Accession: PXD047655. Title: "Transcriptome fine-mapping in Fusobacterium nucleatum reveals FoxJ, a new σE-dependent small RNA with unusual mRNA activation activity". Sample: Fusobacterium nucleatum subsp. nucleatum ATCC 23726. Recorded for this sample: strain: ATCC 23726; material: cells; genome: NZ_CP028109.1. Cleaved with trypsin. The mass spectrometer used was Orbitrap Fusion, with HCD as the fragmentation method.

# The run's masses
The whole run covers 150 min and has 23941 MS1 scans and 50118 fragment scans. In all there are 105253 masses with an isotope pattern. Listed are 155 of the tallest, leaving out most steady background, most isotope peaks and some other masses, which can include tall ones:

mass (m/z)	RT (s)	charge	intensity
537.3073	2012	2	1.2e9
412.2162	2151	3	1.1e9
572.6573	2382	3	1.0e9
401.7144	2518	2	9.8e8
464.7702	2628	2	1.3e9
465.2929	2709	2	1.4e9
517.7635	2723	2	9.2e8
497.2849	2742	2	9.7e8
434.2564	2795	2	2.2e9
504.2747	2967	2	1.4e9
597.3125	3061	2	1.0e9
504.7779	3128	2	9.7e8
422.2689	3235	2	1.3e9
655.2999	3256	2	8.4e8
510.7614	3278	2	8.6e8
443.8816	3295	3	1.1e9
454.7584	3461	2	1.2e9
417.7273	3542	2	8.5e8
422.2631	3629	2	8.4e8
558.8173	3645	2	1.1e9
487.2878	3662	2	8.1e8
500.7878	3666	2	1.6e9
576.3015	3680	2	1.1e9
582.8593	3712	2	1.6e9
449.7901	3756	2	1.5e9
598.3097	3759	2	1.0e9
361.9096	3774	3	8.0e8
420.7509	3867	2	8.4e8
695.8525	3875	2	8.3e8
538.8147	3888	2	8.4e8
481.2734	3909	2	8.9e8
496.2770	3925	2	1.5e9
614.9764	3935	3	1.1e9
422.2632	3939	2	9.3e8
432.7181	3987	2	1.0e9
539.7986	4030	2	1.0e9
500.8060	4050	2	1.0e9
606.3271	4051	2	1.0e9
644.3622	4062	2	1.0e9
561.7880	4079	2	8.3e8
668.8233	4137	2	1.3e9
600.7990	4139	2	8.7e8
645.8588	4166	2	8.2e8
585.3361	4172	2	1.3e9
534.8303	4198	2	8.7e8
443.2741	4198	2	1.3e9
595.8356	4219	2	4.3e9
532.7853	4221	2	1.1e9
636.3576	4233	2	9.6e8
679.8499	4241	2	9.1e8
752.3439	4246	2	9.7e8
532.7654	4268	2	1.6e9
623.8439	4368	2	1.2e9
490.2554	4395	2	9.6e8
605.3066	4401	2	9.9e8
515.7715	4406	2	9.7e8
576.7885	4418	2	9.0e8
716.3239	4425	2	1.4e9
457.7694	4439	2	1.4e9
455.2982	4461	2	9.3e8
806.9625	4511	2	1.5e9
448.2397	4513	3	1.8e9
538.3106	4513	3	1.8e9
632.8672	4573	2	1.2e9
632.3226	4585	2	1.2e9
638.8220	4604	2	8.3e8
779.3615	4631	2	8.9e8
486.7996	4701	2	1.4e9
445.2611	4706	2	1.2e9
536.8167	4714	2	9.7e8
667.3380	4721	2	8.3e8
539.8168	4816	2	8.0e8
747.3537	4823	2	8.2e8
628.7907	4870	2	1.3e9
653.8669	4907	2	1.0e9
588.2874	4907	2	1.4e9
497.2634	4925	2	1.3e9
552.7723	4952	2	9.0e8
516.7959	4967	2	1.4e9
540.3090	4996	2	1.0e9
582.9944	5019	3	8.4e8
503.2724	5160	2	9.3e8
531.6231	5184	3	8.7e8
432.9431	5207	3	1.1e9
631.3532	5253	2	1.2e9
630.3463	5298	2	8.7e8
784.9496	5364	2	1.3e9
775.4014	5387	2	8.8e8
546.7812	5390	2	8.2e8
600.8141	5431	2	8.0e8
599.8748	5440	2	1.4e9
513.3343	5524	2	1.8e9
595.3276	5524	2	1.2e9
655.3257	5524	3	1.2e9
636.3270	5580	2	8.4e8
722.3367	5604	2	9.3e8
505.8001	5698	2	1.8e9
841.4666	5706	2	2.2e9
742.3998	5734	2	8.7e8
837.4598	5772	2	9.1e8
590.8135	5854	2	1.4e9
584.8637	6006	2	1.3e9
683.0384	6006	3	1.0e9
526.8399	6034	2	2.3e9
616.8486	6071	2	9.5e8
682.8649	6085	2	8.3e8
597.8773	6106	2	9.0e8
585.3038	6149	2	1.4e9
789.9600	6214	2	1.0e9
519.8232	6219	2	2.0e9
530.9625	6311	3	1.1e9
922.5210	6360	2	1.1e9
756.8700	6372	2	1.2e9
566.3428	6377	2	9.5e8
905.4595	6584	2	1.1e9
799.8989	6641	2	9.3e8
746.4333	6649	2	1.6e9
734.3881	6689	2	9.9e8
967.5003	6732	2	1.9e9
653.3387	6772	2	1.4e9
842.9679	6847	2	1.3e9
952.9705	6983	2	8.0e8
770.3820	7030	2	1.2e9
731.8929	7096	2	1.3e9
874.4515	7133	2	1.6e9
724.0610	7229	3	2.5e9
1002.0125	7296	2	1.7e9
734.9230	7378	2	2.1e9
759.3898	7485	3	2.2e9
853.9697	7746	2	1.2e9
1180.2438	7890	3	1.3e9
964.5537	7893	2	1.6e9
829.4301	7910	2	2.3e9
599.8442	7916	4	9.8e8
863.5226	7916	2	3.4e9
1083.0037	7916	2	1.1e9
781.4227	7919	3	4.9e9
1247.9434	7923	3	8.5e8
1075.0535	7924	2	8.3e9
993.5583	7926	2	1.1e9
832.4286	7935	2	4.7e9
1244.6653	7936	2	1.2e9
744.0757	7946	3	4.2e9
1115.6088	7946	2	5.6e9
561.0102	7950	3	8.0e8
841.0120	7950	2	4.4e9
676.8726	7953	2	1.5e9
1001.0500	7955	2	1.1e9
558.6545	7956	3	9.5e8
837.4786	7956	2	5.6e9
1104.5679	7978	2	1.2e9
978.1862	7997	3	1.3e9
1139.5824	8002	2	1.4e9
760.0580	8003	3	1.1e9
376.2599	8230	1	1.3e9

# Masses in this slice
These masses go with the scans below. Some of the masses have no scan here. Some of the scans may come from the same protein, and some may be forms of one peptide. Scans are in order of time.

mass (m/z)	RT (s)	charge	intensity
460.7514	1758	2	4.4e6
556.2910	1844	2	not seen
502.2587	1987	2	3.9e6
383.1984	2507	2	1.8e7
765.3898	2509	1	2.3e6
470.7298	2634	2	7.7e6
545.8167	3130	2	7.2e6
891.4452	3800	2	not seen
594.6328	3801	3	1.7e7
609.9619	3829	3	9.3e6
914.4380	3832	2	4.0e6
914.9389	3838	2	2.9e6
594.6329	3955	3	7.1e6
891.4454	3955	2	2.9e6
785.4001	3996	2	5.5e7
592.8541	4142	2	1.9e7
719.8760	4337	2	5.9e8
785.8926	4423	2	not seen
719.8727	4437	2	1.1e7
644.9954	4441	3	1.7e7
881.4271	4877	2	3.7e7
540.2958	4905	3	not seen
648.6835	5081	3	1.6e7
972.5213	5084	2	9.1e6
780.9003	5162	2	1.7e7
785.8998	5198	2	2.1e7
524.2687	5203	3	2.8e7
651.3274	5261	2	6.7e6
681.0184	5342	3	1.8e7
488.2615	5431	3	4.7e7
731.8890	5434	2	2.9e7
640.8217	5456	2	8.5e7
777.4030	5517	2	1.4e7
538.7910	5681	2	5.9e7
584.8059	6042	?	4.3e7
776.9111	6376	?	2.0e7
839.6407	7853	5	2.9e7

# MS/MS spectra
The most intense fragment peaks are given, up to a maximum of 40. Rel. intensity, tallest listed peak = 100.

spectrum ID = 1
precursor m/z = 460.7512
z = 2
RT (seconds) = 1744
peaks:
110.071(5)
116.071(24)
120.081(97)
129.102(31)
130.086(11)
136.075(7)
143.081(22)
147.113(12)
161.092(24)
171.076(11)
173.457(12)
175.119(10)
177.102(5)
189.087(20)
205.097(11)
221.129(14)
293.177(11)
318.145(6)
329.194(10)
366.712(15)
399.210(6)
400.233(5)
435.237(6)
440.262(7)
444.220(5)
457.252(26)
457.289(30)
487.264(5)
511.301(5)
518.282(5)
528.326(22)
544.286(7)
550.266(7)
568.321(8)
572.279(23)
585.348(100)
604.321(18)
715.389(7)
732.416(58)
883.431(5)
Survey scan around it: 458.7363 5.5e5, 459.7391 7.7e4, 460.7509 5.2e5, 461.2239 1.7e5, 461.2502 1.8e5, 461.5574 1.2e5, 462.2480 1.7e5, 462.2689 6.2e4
Best match: STFGAGPRK [0.99]
From: TonB-dependent receptor plug domain protein (HMPREF0397_0113, D5RA78)
Fragment ions: 147.113 = y1; 457.289 = y4; 528.326 = y5; 585.348 = y6; 293.177 = y6(2+); 732.416 = y7; 366.712 = y7(2+); 189.087 = b2; 129.102 = y1-H2O; 130.086 = y1-NH3; 440.262 = y4-NH3; 511.301 = y5-NH3; 568.321 = y6-NH3; 715.389 = y7-NH3; 171.076 = b2-H2O; 318.145 = b3-H2O; 161.092 = a2; 177.102 = int(FG-CO); 205.097 = int(FG); 120.081 = immonium F

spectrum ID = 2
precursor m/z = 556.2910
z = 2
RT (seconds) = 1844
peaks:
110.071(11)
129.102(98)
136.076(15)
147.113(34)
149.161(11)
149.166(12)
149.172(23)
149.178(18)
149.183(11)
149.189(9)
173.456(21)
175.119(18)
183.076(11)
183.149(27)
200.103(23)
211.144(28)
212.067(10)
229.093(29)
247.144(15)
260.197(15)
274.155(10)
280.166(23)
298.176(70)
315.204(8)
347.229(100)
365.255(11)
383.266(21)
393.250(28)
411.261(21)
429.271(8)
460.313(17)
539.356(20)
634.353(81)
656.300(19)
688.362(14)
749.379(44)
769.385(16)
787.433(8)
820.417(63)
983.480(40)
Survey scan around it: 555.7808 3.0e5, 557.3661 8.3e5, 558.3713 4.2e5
Best match: KYAN[Deamidated]AVTSTR [0.99]
From: TonB-dependent receptor plug domain protein (HMPREF0397_0113, D5RA78)
Fragment ions: 175.119 = y1; 634.353 = y6; 820.417 = y8; 983.480 = y9; 749.379 = b7; 274.155 = b2-H2O; 136.076 = immonium Y

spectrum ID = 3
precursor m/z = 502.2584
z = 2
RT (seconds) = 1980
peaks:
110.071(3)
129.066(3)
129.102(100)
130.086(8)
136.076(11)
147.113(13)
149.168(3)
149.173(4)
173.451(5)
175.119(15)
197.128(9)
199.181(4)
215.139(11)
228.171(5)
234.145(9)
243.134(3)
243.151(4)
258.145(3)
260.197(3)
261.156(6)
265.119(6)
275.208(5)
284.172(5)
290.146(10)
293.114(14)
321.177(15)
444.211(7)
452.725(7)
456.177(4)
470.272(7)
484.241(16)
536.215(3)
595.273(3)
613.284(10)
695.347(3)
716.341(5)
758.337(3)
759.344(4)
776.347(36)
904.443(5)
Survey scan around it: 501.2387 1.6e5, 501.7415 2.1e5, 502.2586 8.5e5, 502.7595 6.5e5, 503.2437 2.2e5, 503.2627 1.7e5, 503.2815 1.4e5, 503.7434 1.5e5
Best match: VKYEYSSK [0.99]
From: TonB-dependent receptor plug domain protein (HMPREF0397_0113, D5RA78)
Fragment ions: 147.113 = y1; 234.145 = y2; 321.177 = y3; 484.241 = y4; 613.284 = y5; 776.347 = y6; 904.443 = y7; 452.725 = y7(2+); 228.171 = b2; 129.102 = y1-H2O; 130.086 = y1-NH3; 595.273 = y5-H2O; 758.337 = y6-H2O; 444.211 = y7-NH3(2+); 456.177 = int(YEY); 136.076 = immonium Y

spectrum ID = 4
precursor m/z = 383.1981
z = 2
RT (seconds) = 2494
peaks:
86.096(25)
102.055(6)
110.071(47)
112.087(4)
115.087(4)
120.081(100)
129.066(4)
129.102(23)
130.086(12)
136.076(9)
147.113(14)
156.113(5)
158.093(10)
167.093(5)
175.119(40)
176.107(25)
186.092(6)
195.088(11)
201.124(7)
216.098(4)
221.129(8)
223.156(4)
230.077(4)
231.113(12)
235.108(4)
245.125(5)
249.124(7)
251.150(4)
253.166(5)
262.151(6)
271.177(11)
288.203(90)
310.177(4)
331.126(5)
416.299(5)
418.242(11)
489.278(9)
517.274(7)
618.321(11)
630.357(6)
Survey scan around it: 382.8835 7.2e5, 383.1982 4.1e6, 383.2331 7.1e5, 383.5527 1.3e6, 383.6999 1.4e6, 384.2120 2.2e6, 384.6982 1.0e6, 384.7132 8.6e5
Best match: EFAGVSR [0.95]
From: TonB-dependent receptor plug domain protein (HMPREF0397_0113, D5RA78)
Fragment ions: 175.119 = y1; 262.151 = y2; 418.242 = y4; 489.278 = y5; 158.093 = y1-NH3; 245.125 = y2-NH3; 102.055 = a1; 249.124 = a2; 112.087 = immonium R-NH3; 120.081 = immonium F

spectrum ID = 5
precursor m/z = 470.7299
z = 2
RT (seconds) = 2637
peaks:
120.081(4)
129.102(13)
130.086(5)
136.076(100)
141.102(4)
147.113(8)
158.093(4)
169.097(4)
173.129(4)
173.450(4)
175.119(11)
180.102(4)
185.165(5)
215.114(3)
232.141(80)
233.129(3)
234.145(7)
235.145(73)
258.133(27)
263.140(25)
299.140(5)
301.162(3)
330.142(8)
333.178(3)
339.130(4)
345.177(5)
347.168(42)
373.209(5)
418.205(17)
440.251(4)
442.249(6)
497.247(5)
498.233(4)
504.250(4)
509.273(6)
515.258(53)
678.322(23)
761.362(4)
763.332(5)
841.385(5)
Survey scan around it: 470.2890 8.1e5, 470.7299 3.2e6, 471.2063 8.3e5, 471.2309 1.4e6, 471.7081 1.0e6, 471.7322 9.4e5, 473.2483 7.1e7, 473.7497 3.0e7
Best match: VYYPAN[Deamidated]GR [0.99]
From: TonB-dependent receptor plug domain protein (HMPREF0397_0113, D5RA78)
Fragment ions: 175.119 = y1; 232.141 = y2; 347.168 = y3; 418.205 = y4; 515.258 = y5; 258.133 = y5(2+); 678.322 = y6; 841.385 = y7; 263.140 = b2; 158.093 = y1-NH3; 215.114 = y2-NH3; 330.142 = y3-NH3; 498.233 = y5-NH3; 235.145 = a2; 141.102 = int(PA-CO); 169.097 = int(PA); 136.076 = immonium Y

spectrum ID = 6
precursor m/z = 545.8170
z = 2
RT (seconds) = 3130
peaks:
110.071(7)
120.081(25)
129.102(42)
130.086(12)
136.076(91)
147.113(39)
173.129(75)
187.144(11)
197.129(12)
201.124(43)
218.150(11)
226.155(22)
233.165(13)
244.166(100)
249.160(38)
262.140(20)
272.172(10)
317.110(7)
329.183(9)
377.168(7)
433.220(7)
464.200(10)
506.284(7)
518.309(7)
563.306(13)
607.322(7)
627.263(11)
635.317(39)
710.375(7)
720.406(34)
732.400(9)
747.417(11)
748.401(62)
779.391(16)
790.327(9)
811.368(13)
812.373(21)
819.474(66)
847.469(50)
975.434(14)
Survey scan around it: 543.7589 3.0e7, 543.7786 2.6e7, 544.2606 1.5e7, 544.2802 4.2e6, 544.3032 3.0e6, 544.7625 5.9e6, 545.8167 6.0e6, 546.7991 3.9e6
Best match: ERVSYIVPK [0.98]
From: TonB-dependent receptor plug domain protein (HMPREF0397_0113, D5RA78)
Fragment ions: 147.113 = y1; 244.166 = y2; 635.317 = b5; 748.401 = b6; 847.469 = b7; 129.102 = y1-H2O; 130.086 = y1-NH3; 226.155 = y2-H2O; 607.322 = a5; 720.406 = a6; 819.474 = a7; 136.076 = immonium Y

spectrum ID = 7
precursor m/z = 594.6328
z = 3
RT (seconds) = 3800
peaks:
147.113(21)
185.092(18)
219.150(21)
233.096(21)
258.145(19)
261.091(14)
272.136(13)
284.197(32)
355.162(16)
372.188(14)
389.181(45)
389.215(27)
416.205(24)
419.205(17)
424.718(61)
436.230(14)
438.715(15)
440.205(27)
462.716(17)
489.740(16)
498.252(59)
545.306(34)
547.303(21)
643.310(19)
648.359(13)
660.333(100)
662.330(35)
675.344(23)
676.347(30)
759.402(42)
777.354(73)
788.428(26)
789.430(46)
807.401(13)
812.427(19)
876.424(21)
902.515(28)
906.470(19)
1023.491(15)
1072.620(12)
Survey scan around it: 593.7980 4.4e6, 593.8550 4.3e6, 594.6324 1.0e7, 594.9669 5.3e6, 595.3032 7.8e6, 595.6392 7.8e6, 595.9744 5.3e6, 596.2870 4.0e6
Best match: RDFKDDVFVN[Deamidated]GVNQK [0.98]
From: TonB-dependent receptor plug domain protein (HMPREF0397_0113, D5RA78)
Fragment ions: 147.113 = y1; 389.215 = y3; 545.306 = y5; 660.333 = y6; 759.402 = y7; 906.470 = y8; 272.136 = b2; 419.205 = b3; 547.303 = b4; 662.330 = b5; 777.354 = b6; 389.181 = b6(2+); 876.424 = b7; 438.715 = b7(2+); 1023.491 = b8; 258.145 = y2-NH3; 372.188 = y3-NH3; 643.310 = y6-NH3

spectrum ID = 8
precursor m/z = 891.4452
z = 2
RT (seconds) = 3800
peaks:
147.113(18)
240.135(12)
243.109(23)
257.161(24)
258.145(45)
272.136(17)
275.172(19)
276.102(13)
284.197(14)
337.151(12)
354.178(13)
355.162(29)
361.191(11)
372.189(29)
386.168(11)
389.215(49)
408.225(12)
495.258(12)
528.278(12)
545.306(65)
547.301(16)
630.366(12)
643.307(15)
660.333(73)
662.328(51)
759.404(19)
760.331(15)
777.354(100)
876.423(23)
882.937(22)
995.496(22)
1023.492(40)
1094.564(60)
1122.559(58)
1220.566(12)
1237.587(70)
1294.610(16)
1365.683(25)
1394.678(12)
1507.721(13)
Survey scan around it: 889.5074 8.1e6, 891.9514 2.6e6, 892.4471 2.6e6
Same neutral mass as scan 7, in a different charge state and at about the same time. Shared peaks include that scan's b6, b7, b8, y1, y3, y5, y6 and y7.
Best match: RDFKDDVFVN[Deamidated]GVNQK [0.99]
From: TonB-dependent receptor plug domain protein (HMPREF0397_0113, D5RA78)
Fragment ions: 147.113 = y1; 275.172 = y2; 389.215 = y3; 545.306 = y5; 660.333 = y6; 759.404 = y7; 272.136 = b2; 547.301 = b4; 662.328 = b5; 777.354 = b6; 876.423 = b7; 1023.492 = b8; 1122.559 = b9; 1237.587 = b10; 1294.610 = b11; 1507.721 = b13; 257.161 = y2-H2O; 258.145 = y2-NH3; 372.189 = y3-NH3; 528.278 = y5-NH3; 643.307 = y6-NH3; 760.331 = b6-NH3; 1220.566 = b10-NH3; 995.496 = a8; 1094.564 = a9; 882.937 = precursor-NH3(2+); 243.109 = int(NQ); 386.168 = int(N[Deamidated]GVN)

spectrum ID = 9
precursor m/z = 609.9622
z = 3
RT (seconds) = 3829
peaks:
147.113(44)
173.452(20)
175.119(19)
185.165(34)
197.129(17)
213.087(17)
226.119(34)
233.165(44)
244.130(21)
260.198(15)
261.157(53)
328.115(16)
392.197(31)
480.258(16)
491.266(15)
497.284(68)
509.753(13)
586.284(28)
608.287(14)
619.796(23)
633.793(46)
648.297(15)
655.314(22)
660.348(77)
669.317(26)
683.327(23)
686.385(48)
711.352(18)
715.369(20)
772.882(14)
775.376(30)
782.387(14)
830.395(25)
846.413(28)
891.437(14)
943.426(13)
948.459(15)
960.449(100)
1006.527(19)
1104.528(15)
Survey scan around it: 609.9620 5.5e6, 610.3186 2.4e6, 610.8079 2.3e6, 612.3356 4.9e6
Best match: APDDKRESFAGYVMNK [0.99]
From: TonB-dependent receptor plug domain protein (HMPREF0397_0113, D5RA78)
Fragment ions: 147.113 = y1; 261.157 = y2; 392.197 = y3; 491.266 = y4; 711.352 = y6; 782.387 = y7; 715.369 = y12(2+); 772.882 = y13(2+); 830.395 = y14(2+); 586.284 = y15(3+); 669.317 = b12(2+); 244.130 = y2-NH3; 328.115 = int(PDD)

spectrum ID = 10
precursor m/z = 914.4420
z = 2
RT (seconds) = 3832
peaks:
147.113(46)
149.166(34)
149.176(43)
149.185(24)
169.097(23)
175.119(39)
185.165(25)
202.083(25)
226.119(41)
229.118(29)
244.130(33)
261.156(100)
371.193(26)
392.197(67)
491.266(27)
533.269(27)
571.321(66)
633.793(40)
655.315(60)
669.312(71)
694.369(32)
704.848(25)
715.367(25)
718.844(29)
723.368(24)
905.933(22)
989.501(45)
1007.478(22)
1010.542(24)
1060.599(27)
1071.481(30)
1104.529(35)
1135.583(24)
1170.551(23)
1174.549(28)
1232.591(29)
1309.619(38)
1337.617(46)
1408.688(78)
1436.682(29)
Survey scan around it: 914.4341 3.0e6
The same neutral mass as scan 9, at another charge and at about the same time. Shared peaks include that scan's b12(2+), y1, y2, y3, y4 and y12(2+).
Best match: APDDKRESFAGYVMNK [0.90]
From: TonB-dependent receptor plug domain protein (HMPREF0397_0113, D5RA78)
Fragment ions: 147.113 = y1; 261.156 = y2; 392.197 = y3; 491.266 = y4; 715.367 = y12(2+); 169.097 = b2; 1174.549 = b11; 1337.617 = b12; 669.312 = b12(2+); 1436.682 = b13; 718.844 = b13(2+); 244.130 = y2-NH3; 1309.619 = a12; 1408.688 = a13; 905.933 = precursor-NH3(2+)

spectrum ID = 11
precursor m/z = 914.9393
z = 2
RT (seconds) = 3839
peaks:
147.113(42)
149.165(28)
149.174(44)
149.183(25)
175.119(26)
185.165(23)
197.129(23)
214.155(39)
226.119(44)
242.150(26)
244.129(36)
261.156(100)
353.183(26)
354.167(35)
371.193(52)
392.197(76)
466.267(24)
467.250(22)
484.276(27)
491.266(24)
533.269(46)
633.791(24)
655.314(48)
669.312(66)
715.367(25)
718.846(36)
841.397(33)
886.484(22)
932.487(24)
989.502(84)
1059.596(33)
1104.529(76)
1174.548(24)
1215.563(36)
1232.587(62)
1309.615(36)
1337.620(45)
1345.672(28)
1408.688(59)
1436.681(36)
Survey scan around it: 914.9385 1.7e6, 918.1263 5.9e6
Best match: APDDKRESFAGYVMNK isolated at M+1 [0.90]
From: TonB-dependent receptor plug domain protein (HMPREF0397_0113, D5RA78)
Fragment ions: 147.113 = y1; 261.156 = y2; 392.197 = y3; 491.266 = y4; 715.367 = y12(2+); 1174.548 = b11; 1337.620 = b12; 669.312 = b12(2+); 1436.681 = b13; 718.846 = b13(2+); 244.129 = y2-NH3; 1309.615 = a12; 1408.688 = a13

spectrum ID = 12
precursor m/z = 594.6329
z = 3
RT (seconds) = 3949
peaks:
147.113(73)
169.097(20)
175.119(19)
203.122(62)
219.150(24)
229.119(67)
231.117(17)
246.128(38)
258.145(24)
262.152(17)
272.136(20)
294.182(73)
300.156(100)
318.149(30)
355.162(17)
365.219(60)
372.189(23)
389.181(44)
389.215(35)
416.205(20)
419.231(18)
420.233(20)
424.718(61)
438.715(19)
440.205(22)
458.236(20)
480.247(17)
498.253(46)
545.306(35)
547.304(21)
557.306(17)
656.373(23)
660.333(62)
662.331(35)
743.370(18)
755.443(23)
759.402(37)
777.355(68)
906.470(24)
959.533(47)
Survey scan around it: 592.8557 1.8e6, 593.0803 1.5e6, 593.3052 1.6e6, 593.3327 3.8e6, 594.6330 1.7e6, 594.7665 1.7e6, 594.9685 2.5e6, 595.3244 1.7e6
The same precursor as scan 7, but 2 min later. Recurring here: that scan's b6(2+), b7(2+), y1, y3, y5, y6, y7 and y8.
Best match: RDFKDDVFVN[Deamidated]GVNQK [0.99]
From: TonB-dependent receptor plug domain protein (HMPREF0397_0113, D5RA78)
Fragment ions: 147.113 = y1; 389.215 = y3; 545.306 = y5; 660.333 = y6; 759.402 = y7; 906.470 = y8; 272.136 = b2; 547.304 = b4; 662.331 = b5; 777.355 = b6; 389.181 = b6(2+); 438.715 = b7(2+); 258.145 = y2-NH3; 372.189 = y3-NH3

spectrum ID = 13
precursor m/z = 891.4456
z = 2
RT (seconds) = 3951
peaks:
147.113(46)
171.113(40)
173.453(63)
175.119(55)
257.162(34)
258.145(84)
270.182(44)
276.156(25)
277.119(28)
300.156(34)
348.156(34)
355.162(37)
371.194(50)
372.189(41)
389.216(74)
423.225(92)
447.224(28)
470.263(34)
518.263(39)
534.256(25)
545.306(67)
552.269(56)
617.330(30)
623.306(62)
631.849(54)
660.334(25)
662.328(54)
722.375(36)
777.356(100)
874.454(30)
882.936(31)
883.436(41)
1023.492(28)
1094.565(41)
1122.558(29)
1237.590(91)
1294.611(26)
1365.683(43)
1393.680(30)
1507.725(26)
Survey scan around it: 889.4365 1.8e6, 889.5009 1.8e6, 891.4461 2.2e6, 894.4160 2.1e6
The same neutral mass as scan 7, in a different charge state, but 3 min later. Shared peaks include that scan's b5, b6, b8, y1, y3, y5 and y6.
Best match: RDFKDDVFVN[Deamidated]GVNQK [0.99]
From: TonB-dependent receptor plug domain protein (HMPREF0397_0113, D5RA78)
Fragment ions: 147.113 = y1; 389.216 = y3; 545.306 = y5; 660.334 = y6; 662.328 = b5; 777.356 = b6; 1023.492 = b8; 1122.558 = b9; 1237.590 = b10; 1294.611 = b11; 1393.680 = b12; 1507.725 = b13; 257.162 = y2-H2O; 258.145 = y2-NH3; 372.189 = y3-NH3; 552.269 = y10-NH3(2+); 1094.565 = a9; 1365.683 = a12; 882.936 = precursor-NH3(2+); 371.194 = int(VN[Deamidated]GV); 883.436 = precursor-NH3(2+) isotope

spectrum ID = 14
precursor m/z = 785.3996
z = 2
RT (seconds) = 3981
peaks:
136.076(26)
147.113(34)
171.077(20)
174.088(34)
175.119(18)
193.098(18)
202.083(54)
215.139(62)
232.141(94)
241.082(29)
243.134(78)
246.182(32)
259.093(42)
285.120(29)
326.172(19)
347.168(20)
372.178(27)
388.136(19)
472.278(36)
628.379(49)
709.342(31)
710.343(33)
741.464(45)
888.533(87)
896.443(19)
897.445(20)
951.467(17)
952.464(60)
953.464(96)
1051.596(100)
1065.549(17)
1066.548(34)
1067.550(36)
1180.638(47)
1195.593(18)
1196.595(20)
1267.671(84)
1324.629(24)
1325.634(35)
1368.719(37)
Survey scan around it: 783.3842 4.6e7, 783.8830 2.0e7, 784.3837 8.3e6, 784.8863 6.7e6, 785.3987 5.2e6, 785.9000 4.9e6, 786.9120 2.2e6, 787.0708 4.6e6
Best match: NSTSEYFIRPEVK [0.50]; alternatively NSTSEYFLRPEVK [0.50]
Mass alone cannot separate the I and L versions.
From: TonB-dependent receptor plug domain protein (HMPREF0397_0113, D5RA78)
Fragment ions for the first candidate: 147.113 = y1; 246.182 = y2; 472.278 = y4; 628.379 = y5; 741.464 = y6; 888.533 = y7; 1051.596 = y8; 1180.638 = y9; 1267.671 = y10; 1368.719 = y11; 202.083 = b2; 1324.629 = b11; 285.120 = b3-H2O; 174.088 = a2; 326.172 = int(PEV); 136.076 = immonium Y; 1325.634 = b11 isotope

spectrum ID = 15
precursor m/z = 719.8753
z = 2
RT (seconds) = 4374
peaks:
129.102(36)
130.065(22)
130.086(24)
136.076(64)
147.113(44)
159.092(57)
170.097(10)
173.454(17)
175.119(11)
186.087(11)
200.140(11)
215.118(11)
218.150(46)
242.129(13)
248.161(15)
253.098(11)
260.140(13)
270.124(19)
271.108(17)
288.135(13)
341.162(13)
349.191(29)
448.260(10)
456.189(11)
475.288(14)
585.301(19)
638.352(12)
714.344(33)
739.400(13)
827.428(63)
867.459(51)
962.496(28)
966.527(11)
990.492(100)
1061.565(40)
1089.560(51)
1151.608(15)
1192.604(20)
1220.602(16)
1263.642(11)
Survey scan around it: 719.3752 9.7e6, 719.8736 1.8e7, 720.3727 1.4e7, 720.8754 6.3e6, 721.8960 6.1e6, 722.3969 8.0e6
Best match: WTANVGATYNITK [0.90]
From: TonB-dependent receptor plug domain protein (HMPREF0397_0113, D5RA78)
Fragment ions: 147.113 = y1; 248.161 = y2; 475.288 = y4; 638.352 = y5; 739.400 = y6; 867.459 = y8; 966.527 = y9; 1151.608 = y11; 288.135 = b2; 129.102 = y1-H2O; 130.086 = y1-NH3; 270.124 = b2-H2O; 341.162 = b3-H2O; 456.189 = b4-NH3; 260.140 = a2; 136.076 = immonium Y; 159.092 = immonium W
Likely interfering peptide: ALREDELYVMAK (2+, m/z 719.37): 218.150 = y2; 349.191 = y3; 448.260 = y4; 585.301 = b5; 714.344 = b6; 827.428 = b7; 990.492 = b8; 1089.560 = b9; 1220.602 = b10

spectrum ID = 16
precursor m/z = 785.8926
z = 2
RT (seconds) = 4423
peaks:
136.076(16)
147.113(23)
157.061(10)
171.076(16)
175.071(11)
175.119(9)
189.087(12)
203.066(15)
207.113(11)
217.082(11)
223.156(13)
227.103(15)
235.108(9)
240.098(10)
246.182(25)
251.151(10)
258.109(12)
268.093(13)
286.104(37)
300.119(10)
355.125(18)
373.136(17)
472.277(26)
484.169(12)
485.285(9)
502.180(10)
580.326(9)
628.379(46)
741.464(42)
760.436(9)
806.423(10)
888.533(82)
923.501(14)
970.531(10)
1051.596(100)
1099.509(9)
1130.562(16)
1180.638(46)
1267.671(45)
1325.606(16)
Best match: N[Deamidated]STSEYFIRPEVK [0.70]; alternatively N[Deamidated]STSEYFLRPEVK [0.25]
Mass alone cannot separate the I and L versions.
From: TonB-dependent receptor plug domain protein (HMPREF0397_0113, D5RA78)
Fragment ions for the first candidate: 147.113 = y1; 246.182 = y2; 472.277 = y4; 628.379 = y5; 741.464 = y6; 888.533 = y7; 1051.596 = y8; 1180.638 = y9; 1267.671 = y10; 203.066 = b2; 1099.509 = b9; 1325.606 = b11; 286.104 = b3-H2O; 373.136 = b4-H2O; 502.180 = b5-H2O; 175.071 = a2; 171.076 = int(ST-H2O); 189.087 = int(ST); 217.082 = int(SE); 227.103 = int(PE); 580.326 = int(YFIR); 136.076 = immonium Y

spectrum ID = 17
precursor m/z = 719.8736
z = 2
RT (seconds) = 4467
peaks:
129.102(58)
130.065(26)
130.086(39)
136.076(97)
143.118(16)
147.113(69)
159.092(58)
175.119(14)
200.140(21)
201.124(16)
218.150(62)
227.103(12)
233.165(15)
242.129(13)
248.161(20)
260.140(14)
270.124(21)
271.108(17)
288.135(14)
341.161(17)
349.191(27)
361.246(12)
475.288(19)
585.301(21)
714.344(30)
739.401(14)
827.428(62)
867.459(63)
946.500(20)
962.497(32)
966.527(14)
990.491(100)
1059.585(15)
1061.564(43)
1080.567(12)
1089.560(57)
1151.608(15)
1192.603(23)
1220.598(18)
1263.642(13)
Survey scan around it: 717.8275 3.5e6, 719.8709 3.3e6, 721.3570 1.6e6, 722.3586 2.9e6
The same precursor as scan 15, but 2 min later. The peaks in common include that scan's b2, y1, y2, y4, y6, y8, y9 and y11.
Best match: WTANVGATYNITK [0.99]
From: TonB-dependent receptor plug domain protein (HMPREF0397_0113, D5RA78)
Fragment ions: 147.113 = y1; 248.161 = y2; 361.246 = y3; 475.288 = y4; 739.401 = y6; 867.459 = y8; 966.527 = y9; 1080.567 = y10; 1151.608 = y11; 288.135 = b2; 129.102 = y1-H2O; 130.086 = y1-NH3; 270.124 = b2-H2O; 341.161 = b3-H2O; 260.140 = a2; 136.076 = immonium Y; 159.092 = immonium W

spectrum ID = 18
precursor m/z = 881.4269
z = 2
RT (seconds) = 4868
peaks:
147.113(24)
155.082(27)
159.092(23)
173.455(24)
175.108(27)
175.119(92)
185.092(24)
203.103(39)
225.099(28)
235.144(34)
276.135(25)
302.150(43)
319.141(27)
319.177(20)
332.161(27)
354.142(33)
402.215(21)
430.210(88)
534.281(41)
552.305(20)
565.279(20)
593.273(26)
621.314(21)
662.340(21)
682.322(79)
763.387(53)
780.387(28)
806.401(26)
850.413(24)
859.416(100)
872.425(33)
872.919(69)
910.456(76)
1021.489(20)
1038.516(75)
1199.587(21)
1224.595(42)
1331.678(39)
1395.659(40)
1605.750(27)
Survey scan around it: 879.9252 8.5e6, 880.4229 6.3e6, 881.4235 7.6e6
Best match: TTFGNWQFTQGYRR [0.60]; alternatively something else [0.40]
From: TonB-dependent receptor plug domain protein (HMPREF0397_0113, D5RA78), if the peptide is right
Fragment ions: 175.119 = y1; 621.314 = y9(2+); 780.387 = y12(2+); 203.103 = b2; 534.281 = y4-NH3; 662.340 = y5-NH3; 763.387 = y6-NH3; 910.456 = y7-NH3; 1038.516 = y8-NH3; 1224.595 = y9-NH3; 1395.659 = y11-NH3; 185.092 = b2-H2O; 332.161 = b3-H2O; 175.108 = a2; 872.425 = precursor-H2O(2+); 872.919 = precursor-NH3(2+); 276.135 = int(QF); 319.141 = int(FGN); 159.092 = immonium W

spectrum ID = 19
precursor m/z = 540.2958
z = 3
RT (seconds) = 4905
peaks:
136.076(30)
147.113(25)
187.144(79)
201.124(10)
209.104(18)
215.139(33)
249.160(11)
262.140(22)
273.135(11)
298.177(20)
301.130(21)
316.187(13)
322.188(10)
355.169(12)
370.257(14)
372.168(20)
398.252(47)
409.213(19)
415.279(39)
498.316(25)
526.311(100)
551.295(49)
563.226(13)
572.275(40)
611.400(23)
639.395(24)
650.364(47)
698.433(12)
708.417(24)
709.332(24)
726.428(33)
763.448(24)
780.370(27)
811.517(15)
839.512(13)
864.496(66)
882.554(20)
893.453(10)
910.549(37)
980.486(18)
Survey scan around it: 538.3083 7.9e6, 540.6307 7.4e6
Best match: RIGAQLSLAHYFDK [0.99]
From: TonB-dependent receptor plug domain protein (HMPREF0397_0113, D5RA78)
Fragment ions: 147.113 = y1; 262.140 = y2; 409.213 = y3; 572.275 = y4; 709.332 = y5; 355.169 = y5(2+); 780.370 = y6; 893.453 = y7; 980.486 = y8; 398.252 = b4; 526.311 = b5; 639.395 = b6; 726.428 = b7; 839.512 = b8; 910.549 = b9; 708.417 = b7-H2O; 370.257 = a4; 498.316 = a5; 611.400 = a6; 698.433 = a7; 811.517 = a8; 882.554 = a9; 201.124 = int(LS); 209.104 = int(AH); 273.135 = int(HY-CO); 301.130 = int(HY); 322.188 = int(LAH); 372.168 = int(AHY); 563.226 = int(HYFD); 136.076 = immonium Y
Likely interfering peptide: TLTLVGVGYR (2+, m/z 539.82): 215.139 = b2; 316.187 = b3; 551.295 = y5; 650.364 = y6; 763.448 = y7; 864.496 = y8

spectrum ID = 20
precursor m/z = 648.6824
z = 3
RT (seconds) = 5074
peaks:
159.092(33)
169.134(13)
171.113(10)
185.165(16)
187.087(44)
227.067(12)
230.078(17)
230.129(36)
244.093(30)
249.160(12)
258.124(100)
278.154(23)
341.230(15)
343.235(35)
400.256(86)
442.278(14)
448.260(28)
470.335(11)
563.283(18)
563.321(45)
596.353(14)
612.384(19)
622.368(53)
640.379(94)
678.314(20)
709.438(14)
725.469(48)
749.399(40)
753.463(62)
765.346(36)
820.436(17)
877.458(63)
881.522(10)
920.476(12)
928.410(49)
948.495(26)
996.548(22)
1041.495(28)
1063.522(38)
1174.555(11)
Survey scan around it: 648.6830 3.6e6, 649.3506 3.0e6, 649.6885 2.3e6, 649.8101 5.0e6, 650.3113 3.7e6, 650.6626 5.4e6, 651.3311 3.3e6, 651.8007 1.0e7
Best match: ALRTPTIQDAGAWYGPVK [0.99]
From: TonB-dependent receptor plug domain protein (HMPREF0397_0113, D5RA78)
Fragment ions: 343.235 = y3; 400.256 = y4; 563.321 = y5; 749.399 = y6; 820.436 = y7; 877.458 = y8; 948.495 = y9; 1063.522 = y10; 341.230 = b3; 442.278 = b4; 640.379 = b6; 753.463 = b7; 881.522 = b8; 996.548 = b9; 1174.555 = y11-NH3; 622.368 = b6-H2O; 612.384 = a6; 725.469 = a7; 230.129 = int(AW-CO); 244.093 = int(QD); 258.124 = int(AW); 159.092 = immonium W

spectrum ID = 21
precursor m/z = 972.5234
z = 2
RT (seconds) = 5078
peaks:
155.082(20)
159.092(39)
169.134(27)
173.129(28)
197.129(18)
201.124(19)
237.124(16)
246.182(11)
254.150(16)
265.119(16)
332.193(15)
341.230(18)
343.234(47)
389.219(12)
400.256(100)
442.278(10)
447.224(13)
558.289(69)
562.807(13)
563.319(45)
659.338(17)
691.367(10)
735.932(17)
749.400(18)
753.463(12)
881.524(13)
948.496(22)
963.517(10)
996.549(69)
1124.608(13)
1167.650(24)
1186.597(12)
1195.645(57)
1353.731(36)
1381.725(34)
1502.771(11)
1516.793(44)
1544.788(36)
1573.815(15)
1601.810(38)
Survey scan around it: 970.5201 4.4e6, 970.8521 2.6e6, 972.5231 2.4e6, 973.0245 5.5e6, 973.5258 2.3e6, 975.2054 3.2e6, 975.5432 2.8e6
The same neutral mass as scan 20, at another charge and at about the same time. Shared peaks include that scan's b7, b8, b9, y3, y4, y5, y6 and y9.
Best match: ALRTPTIQDAGAWYGPVK [0.99]
From: TonB-dependent receptor plug domain protein (HMPREF0397_0113, D5RA78)
Fragment ions: 246.182 = y2; 343.234 = y3; 400.256 = y4; 563.319 = y5; 749.400 = y6; 948.496 = y9; 1502.771 = y14; 341.230 = b3; 442.278 = b4; 753.463 = b7; 881.524 = b8; 996.549 = b9; 1124.608 = b11; 562.807 = b11(2+); 1195.645 = b12; 1381.725 = b13; 691.367 = b13(2+); 1544.788 = b14; 1601.810 = b15; 1167.650 = a12; 1353.731 = a13; 1516.793 = a14; 1573.815 = a15; 963.517 = precursor-H2O(2+); 155.082 = int(GP); 169.134 = int(PV-CO); 197.129 = int(PV); 254.150 = int(GPV); 159.092 = immonium W

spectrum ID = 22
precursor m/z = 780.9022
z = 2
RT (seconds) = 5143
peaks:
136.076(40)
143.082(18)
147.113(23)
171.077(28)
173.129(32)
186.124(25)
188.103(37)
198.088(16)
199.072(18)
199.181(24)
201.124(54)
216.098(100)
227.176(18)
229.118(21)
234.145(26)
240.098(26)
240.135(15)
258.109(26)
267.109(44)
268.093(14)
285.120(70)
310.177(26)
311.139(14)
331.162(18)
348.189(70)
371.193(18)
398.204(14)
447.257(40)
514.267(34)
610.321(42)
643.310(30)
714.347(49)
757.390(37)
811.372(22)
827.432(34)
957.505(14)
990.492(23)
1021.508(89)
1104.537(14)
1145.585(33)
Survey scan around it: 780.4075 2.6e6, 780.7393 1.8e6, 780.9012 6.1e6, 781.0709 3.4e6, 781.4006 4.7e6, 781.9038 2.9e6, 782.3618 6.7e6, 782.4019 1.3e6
Best match: NTSISTSIFYVNSK [0.99]
From: TonB-dependent receptor plug domain protein (HMPREF0397_0113, D5RA78)
Fragment ions: 147.113 = y1; 234.145 = y2; 348.189 = y3; 447.257 = y4; 610.321 = y5; 757.390 = y6; 957.505 = y8; 1145.585 = y10; 216.098 = b2; 331.162 = y3-NH3; 198.088 = b2-H2O; 199.072 = b2-NH3; 285.120 = b3-H2O; 398.204 = b4-H2O; 188.103 = a2; 173.129 = int(SI-CO); 201.124 = int(SI); 311.139 = int(FY); 136.076 = immonium Y

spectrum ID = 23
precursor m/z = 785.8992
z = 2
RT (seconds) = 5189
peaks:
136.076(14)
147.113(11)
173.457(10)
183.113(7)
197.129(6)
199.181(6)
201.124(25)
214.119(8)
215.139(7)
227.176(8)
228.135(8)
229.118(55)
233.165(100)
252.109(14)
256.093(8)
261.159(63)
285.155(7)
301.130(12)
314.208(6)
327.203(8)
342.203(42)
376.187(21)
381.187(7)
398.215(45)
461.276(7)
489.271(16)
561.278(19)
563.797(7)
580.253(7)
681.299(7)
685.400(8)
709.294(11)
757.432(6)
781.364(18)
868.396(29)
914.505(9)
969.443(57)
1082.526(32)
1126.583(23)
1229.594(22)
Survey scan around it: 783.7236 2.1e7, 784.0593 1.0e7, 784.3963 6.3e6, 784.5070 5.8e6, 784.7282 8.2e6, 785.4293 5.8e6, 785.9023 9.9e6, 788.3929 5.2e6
Best match: IDIFLTSGYYHNK [0.99]
From: TonB-dependent receptor plug domain protein (HMPREF0397_0113, D5RA78)
Fragment ions: 147.113 = y1; 261.159 = y2; 398.215 = y3; 561.278 = y4; 781.364 = y6; 868.396 = y7; 969.443 = y8; 1082.526 = y9; 1229.594 = y10; 229.118 = b2; 342.203 = b3; 489.271 = b4; 381.187 = y3-NH3; 201.124 = a2; 314.208 = a3; 461.276 = a4; 197.129 = int(LT-H2O); 215.139 = int(LT); 252.109 = int(HN); 301.130 = int(YH); 376.187 = int(DIF); 136.076 = immonium Y

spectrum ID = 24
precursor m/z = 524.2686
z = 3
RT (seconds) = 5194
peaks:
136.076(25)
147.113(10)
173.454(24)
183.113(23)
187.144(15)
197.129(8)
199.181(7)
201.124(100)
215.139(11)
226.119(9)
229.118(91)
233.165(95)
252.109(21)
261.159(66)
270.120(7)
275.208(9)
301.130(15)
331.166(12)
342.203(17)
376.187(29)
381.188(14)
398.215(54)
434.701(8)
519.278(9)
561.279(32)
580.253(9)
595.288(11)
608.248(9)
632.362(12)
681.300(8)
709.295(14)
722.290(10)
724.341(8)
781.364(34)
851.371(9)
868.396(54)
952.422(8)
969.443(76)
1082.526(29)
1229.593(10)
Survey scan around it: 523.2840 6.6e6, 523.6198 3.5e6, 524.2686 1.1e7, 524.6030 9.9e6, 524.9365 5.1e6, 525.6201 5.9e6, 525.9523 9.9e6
Same neutral mass as scan 23, at another charge and at about the same time. Shared peaks include that scan's y2, y3, y4, y6, y7, y8, y9 and y10.
Best match: IDIFLTSGYYHNK [0.99]
From: TonB-dependent receptor plug domain protein (HMPREF0397_0113, D5RA78)
Fragment ions: 147.113 = y1; 261.159 = y2; 398.215 = y3; 561.279 = y4; 724.341 = y5; 781.364 = y6; 868.396 = y7; 434.701 = y7(2+); 969.443 = y8; 1082.526 = y9; 1229.593 = y10; 229.118 = b2; 342.203 = b3; 381.188 = y3-NH3; 851.371 = y7-NH3; 952.422 = y8-NH3; 201.124 = a2; 187.144 = int(LT-CO); 197.129 = int(LT-H2O); 215.139 = int(LT); 252.109 = int(HN); 301.130 = int(YH); 376.187 = int(DIF); 136.076 = immonium Y

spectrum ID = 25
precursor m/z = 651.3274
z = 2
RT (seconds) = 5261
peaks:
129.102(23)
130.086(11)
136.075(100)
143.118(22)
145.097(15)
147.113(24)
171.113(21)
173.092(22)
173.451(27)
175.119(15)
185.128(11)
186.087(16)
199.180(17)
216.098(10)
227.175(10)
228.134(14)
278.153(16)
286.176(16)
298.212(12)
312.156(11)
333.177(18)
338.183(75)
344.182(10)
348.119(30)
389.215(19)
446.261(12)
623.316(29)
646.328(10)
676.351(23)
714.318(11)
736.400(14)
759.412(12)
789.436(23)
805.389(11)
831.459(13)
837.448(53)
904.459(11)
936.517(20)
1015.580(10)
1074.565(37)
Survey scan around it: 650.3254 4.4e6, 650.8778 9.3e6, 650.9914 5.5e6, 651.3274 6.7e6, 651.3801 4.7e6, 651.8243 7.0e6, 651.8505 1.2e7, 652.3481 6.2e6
Best match: DSYVTLGLDYR [0.90]
From: TonB-dependent receptor plug domain protein (HMPREF0397_0113, D5RA78)
Fragment ions: 175.119 = y1; 338.183 = y2; 623.316 = y5; 736.400 = y6; 837.448 = y7; 936.517 = y8; 348.119 = b3-H2O; 143.118 = int(LG-CO); 171.113 = int(LG); 136.075 = immonium Y
Likely interfering peptide: TAIAIDTIINQK (2+, m/z 650.88): 147.113 = y1; 173.092 = b2; 286.176 = b3; 389.215 = y3; 831.459 = y7; 1015.580 = y9

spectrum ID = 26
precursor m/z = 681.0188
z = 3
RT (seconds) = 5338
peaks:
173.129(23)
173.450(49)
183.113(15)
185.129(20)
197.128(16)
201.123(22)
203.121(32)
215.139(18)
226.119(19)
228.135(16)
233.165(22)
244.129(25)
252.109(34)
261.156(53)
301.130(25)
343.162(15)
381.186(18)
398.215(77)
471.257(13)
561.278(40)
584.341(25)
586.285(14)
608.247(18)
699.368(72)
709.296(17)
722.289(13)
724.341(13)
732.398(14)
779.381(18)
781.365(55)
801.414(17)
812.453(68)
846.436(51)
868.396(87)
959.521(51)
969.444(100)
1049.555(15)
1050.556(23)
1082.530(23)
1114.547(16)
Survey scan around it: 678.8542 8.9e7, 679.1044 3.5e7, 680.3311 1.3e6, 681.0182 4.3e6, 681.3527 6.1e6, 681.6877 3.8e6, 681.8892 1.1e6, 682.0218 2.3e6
Relative to scan 24, this peptide measures about 470.25 Da heavier. Recurring here: that scan's y2, y3, y4, y5, y6, y7, y8 and y9. Shifted by that mass: scan 24's b2 to 699.368 (b6 here), b3 to 812.453 (b7 here).
Best match: INDKIDIFLTSGYYHNK [0.99]
From: TonB-dependent receptor plug domain protein (HMPREF0397_0113, D5RA78)
Fragment ions: 261.156 = y2; 398.215 = y3; 561.278 = y4; 724.341 = y5; 781.365 = y6; 868.396 = y7; 969.444 = y8; 1082.530 = y9; 228.135 = b2; 343.162 = b3; 471.257 = b4; 584.341 = b5; 699.368 = b6; 812.453 = b7; 959.521 = b8; 244.129 = y2-NH3; 381.186 = y3-NH3; 197.128 = int(LT-H2O); 215.139 = int(LT); 252.109 = int(HN); 301.130 = int(YH)

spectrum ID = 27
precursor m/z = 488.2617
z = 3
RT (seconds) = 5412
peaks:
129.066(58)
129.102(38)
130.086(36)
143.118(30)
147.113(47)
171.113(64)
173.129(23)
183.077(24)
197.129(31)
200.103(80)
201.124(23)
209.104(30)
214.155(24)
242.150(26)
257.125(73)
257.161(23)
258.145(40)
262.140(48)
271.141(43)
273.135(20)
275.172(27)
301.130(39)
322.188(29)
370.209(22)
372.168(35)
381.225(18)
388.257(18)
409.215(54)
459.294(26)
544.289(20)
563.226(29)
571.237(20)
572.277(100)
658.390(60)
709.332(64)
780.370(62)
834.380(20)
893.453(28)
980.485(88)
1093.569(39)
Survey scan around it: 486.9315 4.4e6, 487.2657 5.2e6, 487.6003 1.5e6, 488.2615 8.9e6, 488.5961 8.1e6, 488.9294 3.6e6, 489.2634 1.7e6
Relative to scan 19, this peptide measures about 156.10 Da lighter. The peaks in common include that scan's y1, y2, y4, y5, y6, y7 and y8. Moved by the same mass: that scan's b4 to 242.150 (b3 here), b5 to 370.209 (b4 here).
Best match: IGAQLSLAHYFDK [0.99]
From: TonB-dependent receptor plug domain protein (HMPREF0397_0113, D5RA78)
Fragment ions: 147.113 = y1; 262.140 = y2; 572.277 = y4; 709.332 = y5; 780.370 = y6; 893.453 = y7; 980.485 = y8; 1093.569 = y9; 171.113 = b2; 242.150 = b3; 370.209 = b4; 129.102 = y1-H2O; 130.086 = y1-NH3; 143.118 = a2; 214.155 = a3; 129.066 = int(GA); 173.129 = int(LS-CO); 200.103 = int(AQ); 201.124 = int(LS); 209.104 = int(AH); 257.125 = int(GAQ); 273.135 = int(HY-CO); 301.130 = int(HY); 322.188 = int(LAH); 372.168 = int(AHY); 563.226 = int(HYFD)

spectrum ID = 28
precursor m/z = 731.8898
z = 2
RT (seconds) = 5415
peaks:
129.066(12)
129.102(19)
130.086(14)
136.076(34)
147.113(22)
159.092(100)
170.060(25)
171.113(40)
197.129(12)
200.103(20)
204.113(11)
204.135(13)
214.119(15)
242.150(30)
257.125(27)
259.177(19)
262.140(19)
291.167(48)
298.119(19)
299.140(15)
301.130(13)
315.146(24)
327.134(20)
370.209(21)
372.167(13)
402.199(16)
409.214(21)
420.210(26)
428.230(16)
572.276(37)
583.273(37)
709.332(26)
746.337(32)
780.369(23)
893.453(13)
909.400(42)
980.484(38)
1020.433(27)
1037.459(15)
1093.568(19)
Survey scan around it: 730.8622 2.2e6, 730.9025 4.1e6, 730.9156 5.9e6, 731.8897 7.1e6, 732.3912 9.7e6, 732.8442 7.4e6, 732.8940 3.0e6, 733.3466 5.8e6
The same neutral mass as scan 27, at another charge and at about the same time. Shared peaks include that scan's y1, y2, y4, y5, y6, y7, y8 and y9.
Best match: IGAQLSLAHYFDK [0.99]
From: TonB-dependent receptor plug domain protein (HMPREF0397_0113, D5RA78)
Fragment ions: 147.113 = y1; 262.140 = y2; 572.276 = y4; 709.332 = y5; 780.369 = y6; 893.453 = y7; 980.484 = y8; 1093.568 = y9; 171.113 = b2; 242.150 = b3; 370.209 = b4; 129.102 = y1-H2O; 130.086 = y1-NH3; 257.125 = int(GAQ); 372.167 = int(AHY); 136.076 = immonium Y

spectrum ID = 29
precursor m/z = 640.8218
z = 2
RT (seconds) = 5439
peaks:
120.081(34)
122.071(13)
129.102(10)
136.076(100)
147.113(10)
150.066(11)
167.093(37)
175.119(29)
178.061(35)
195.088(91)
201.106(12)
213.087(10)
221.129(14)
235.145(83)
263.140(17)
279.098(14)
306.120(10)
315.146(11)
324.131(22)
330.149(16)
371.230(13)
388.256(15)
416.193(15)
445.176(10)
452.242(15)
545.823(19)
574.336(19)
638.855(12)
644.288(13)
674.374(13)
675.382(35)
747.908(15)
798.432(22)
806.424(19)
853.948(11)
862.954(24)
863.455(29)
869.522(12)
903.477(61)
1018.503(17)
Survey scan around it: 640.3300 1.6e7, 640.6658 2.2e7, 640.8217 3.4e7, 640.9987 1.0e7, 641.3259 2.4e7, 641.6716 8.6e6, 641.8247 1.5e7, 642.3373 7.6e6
Best match: VYDPMTWQLK [0.99]
From: TonB-dependent receptor plug domain protein (HMPREF0397_0113, D5RA78)
Fragment ions: 147.113 = y1; 388.256 = y3; 574.336 = y4; 675.382 = y5; 806.424 = y6; 903.477 = y7; 452.242 = y7(2+); 1018.503 = y8; 263.140 = b2; 129.102 = y1-H2O; 371.230 = y3-NH3; 235.145 = a2; 213.087 = int(DP); 279.098 = int(YD); 315.146 = int(WQ); 330.149 = int(PMT); 416.193 = int(TWQ); 445.176 = int(DPMT); 644.288 = int(PMTWQ); 136.076 = immonium Y

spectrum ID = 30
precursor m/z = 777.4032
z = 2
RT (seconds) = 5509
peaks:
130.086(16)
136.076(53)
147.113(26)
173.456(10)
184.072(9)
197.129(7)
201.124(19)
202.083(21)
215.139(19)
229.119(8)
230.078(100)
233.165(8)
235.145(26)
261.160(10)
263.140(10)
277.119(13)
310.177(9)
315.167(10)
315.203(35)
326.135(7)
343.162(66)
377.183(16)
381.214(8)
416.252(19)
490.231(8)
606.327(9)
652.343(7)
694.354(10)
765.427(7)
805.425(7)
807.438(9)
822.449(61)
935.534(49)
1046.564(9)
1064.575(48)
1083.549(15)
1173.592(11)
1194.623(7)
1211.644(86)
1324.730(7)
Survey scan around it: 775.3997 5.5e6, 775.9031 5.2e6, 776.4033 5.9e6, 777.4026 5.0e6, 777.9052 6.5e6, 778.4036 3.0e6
Best match: NDIFEIGLRDAYK [0.99]
From: TonB-dependent receptor plug domain protein (HMPREF0397_0113, D5RA78)
Fragment ions: 147.113 = y1; 310.177 = y2; 381.214 = y3; 652.343 = y5; 765.427 = y6; 822.449 = y7; 935.534 = y8; 1064.575 = y9; 1211.644 = y10; 606.327 = y10(2+); 1324.730 = y11; 230.078 = b2; 343.162 = b3; 490.231 = b4; 1173.592 = b10; 130.086 = y1-NH3; 805.425 = y7-NH3; 1046.564 = y9-H2O; 1194.623 = y10-NH3; 326.135 = b3-NH3; 202.083 = a2; 315.167 = a3; 201.124 = int(DI-CO); 229.119 = int(DI); 233.165 = int(IF-CO); 261.160 = int(IF); 277.119 = int(FE); 136.076 = immonium Y

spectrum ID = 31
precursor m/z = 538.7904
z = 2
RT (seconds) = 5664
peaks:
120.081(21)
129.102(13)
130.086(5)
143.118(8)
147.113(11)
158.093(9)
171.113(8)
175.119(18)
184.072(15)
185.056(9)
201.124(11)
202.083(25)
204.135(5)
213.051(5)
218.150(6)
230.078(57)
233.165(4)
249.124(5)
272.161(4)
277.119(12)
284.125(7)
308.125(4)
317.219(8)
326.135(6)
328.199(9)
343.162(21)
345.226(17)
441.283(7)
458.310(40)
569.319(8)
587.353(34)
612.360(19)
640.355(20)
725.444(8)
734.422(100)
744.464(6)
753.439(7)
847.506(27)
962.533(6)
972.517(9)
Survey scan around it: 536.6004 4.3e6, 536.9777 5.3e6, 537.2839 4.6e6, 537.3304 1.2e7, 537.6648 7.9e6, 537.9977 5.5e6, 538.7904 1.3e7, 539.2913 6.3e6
Compared with scan 30, the neutral mass is about 477.23 Da lighter. The peaks in common include that scan's b2 and b3. Shifted by that mass: that scan's y5 to 175.119 (y1 here), y7 to 345.226 (y3 here), y8 to 458.310 (y4 here), y9 to 587.353 (y5 here), y10 to 734.422 (y6 here).
Best match: NDIFEIGLR [0.99]
From: TonB-dependent receptor plug domain protein (HMPREF0397_0113, D5RA78)
Fragment ions: 175.119 = y1; 345.226 = y3; 458.310 = y4; 587.353 = y5; 734.422 = y6; 847.506 = y7; 962.533 = y8; 230.078 = b2; 343.162 = b3; 158.093 = y1-NH3; 328.199 = y3-NH3; 441.283 = y4-NH3; 213.051 = b2-NH3; 326.135 = b3-NH3; 202.083 = a2; 143.118 = int(IG-CO); 171.113 = int(IG); 249.124 = int(FE-CO); 277.119 = int(FE); 120.081 = immonium F
Likely interfering peptide: GRLGANAILGVSLAVAK (3+, m/z 537.33): 147.113 = y1; 218.150 = y2; 317.219 = y3; 569.319 = b6; 640.355 = b7; 744.464 = y8; 753.439 = b8

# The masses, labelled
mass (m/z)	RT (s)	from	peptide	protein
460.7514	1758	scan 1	STFGAGPRK	TonB-dependent receptor plug domain protein (D5RA78)
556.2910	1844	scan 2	KYAN[Deamidated]AVTSTR	TonB-dependent receptor plug domain protein (D5RA78)
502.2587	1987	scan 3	VKYEYSSK	TonB-dependent receptor plug domain protein (D5RA78)
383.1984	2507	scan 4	EFAGVSR	TonB-dependent receptor plug domain protein (D5RA78)
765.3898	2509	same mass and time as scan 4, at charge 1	EFAGVSR	TonB-dependent receptor plug domain protein (D5RA78)
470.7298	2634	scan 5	VYYPAN[Deamidated]GR	TonB-dependent receptor plug domain protein (D5RA78)
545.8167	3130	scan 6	ERVSYIVPK	TonB-dependent receptor plug domain protein (D5RA78)
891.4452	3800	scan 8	RDFKDDVFVN[Deamidated]GVNQK	TonB-dependent receptor plug domain protein (D5RA78)
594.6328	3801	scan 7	RDFKDDVFVN[Deamidated]GVNQK	TonB-dependent receptor plug domain protein (D5RA78)
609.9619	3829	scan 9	APDDKRESFAGYVMNK	TonB-dependent receptor plug domain protein (D5RA78)
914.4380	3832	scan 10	APDDKRESFAGYVMNK	TonB-dependent receptor plug domain protein (D5RA78)
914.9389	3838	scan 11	APDDKRESFAGYVMNK isolated at M+1	TonB-dependent receptor plug domain protein (D5RA78)
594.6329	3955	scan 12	RDFKDDVFVN[Deamidated]GVNQK	TonB-dependent receptor plug domain protein (D5RA78)
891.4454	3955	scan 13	RDFKDDVFVN[Deamidated]GVNQK	TonB-dependent receptor plug domain protein (D5RA78)
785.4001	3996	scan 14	NSTSEYFIRPEVK (I or L uncertain)	TonB-dependent receptor plug domain protein (D5RA78)
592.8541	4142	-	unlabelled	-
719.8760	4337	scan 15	WTANVGATYNITK	TonB-dependent receptor plug domain protein (D5RA78)
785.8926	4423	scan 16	N[Deamidated]STSEYFIRPEVK (I or L uncertain)	TonB-dependent receptor plug domain protein (D5RA78)
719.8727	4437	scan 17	WTANVGATYNITK	TonB-dependent receptor plug domain protein (D5RA78)
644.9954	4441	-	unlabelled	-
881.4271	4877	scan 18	TTFGNWQFTQGYRR (uncertain)	TonB-dependent receptor plug domain protein (D5RA78), if the peptide is right
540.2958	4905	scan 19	RIGAQLSLAHYFDK	TonB-dependent receptor plug domain protein (D5RA78)
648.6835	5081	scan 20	ALRTPTIQDAGAWYGPVK	TonB-dependent receptor plug domain protein (D5RA78)
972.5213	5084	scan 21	ALRTPTIQDAGAWYGPVK	TonB-dependent receptor plug domain protein (D5RA78)
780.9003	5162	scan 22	NTSISTSIFYVNSK	TonB-dependent receptor plug domain protein (D5RA78)
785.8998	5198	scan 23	IDIFLTSGYYHNK	TonB-dependent receptor plug domain protein (D5RA78)
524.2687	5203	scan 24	IDIFLTSGYYHNK	TonB-dependent receptor plug domain protein (D5RA78)
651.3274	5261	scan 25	DSYVTLGLDYR	TonB-dependent receptor plug domain protein (D5RA78)
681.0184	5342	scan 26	INDKIDIFLTSGYYHNK	TonB-dependent receptor plug domain protein (D5RA78)
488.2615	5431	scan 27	IGAQLSLAHYFDK	TonB-dependent receptor plug domain protein (D5RA78)
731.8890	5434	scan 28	IGAQLSLAHYFDK	TonB-dependent receptor plug domain protein (D5RA78)
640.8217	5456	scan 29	VYDPMTWQLK	TonB-dependent receptor plug domain protein (D5RA78)
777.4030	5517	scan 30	NDIFEIGLRDAYK	TonB-dependent receptor plug domain protein (D5RA78)
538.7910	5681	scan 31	NDIFEIGLR	TonB-dependent receptor plug domain protein (D5RA78)
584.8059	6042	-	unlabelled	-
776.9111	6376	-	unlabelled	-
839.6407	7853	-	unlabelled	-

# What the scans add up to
- Scans 1, 2, 3, 4, 5, 6, 7, 8, 9, 10, 11, 12, 13, 14, 15, 16, 17, 19, 20, 21, 22, 23, 24, 25, 26, 27, 28, 29, 30 and 31: 20 peptides of TonB-dependent receptor plug domain protein (HMPREF0397_0113, D5RA78). These scans cover residues 283-299, 305-317, 323-333, 337-367, 384-401, 437-454, 458-484, 508-521, 526-534, 544-563 and 621-647 of its 657 residues. Scan 18 may belong here too.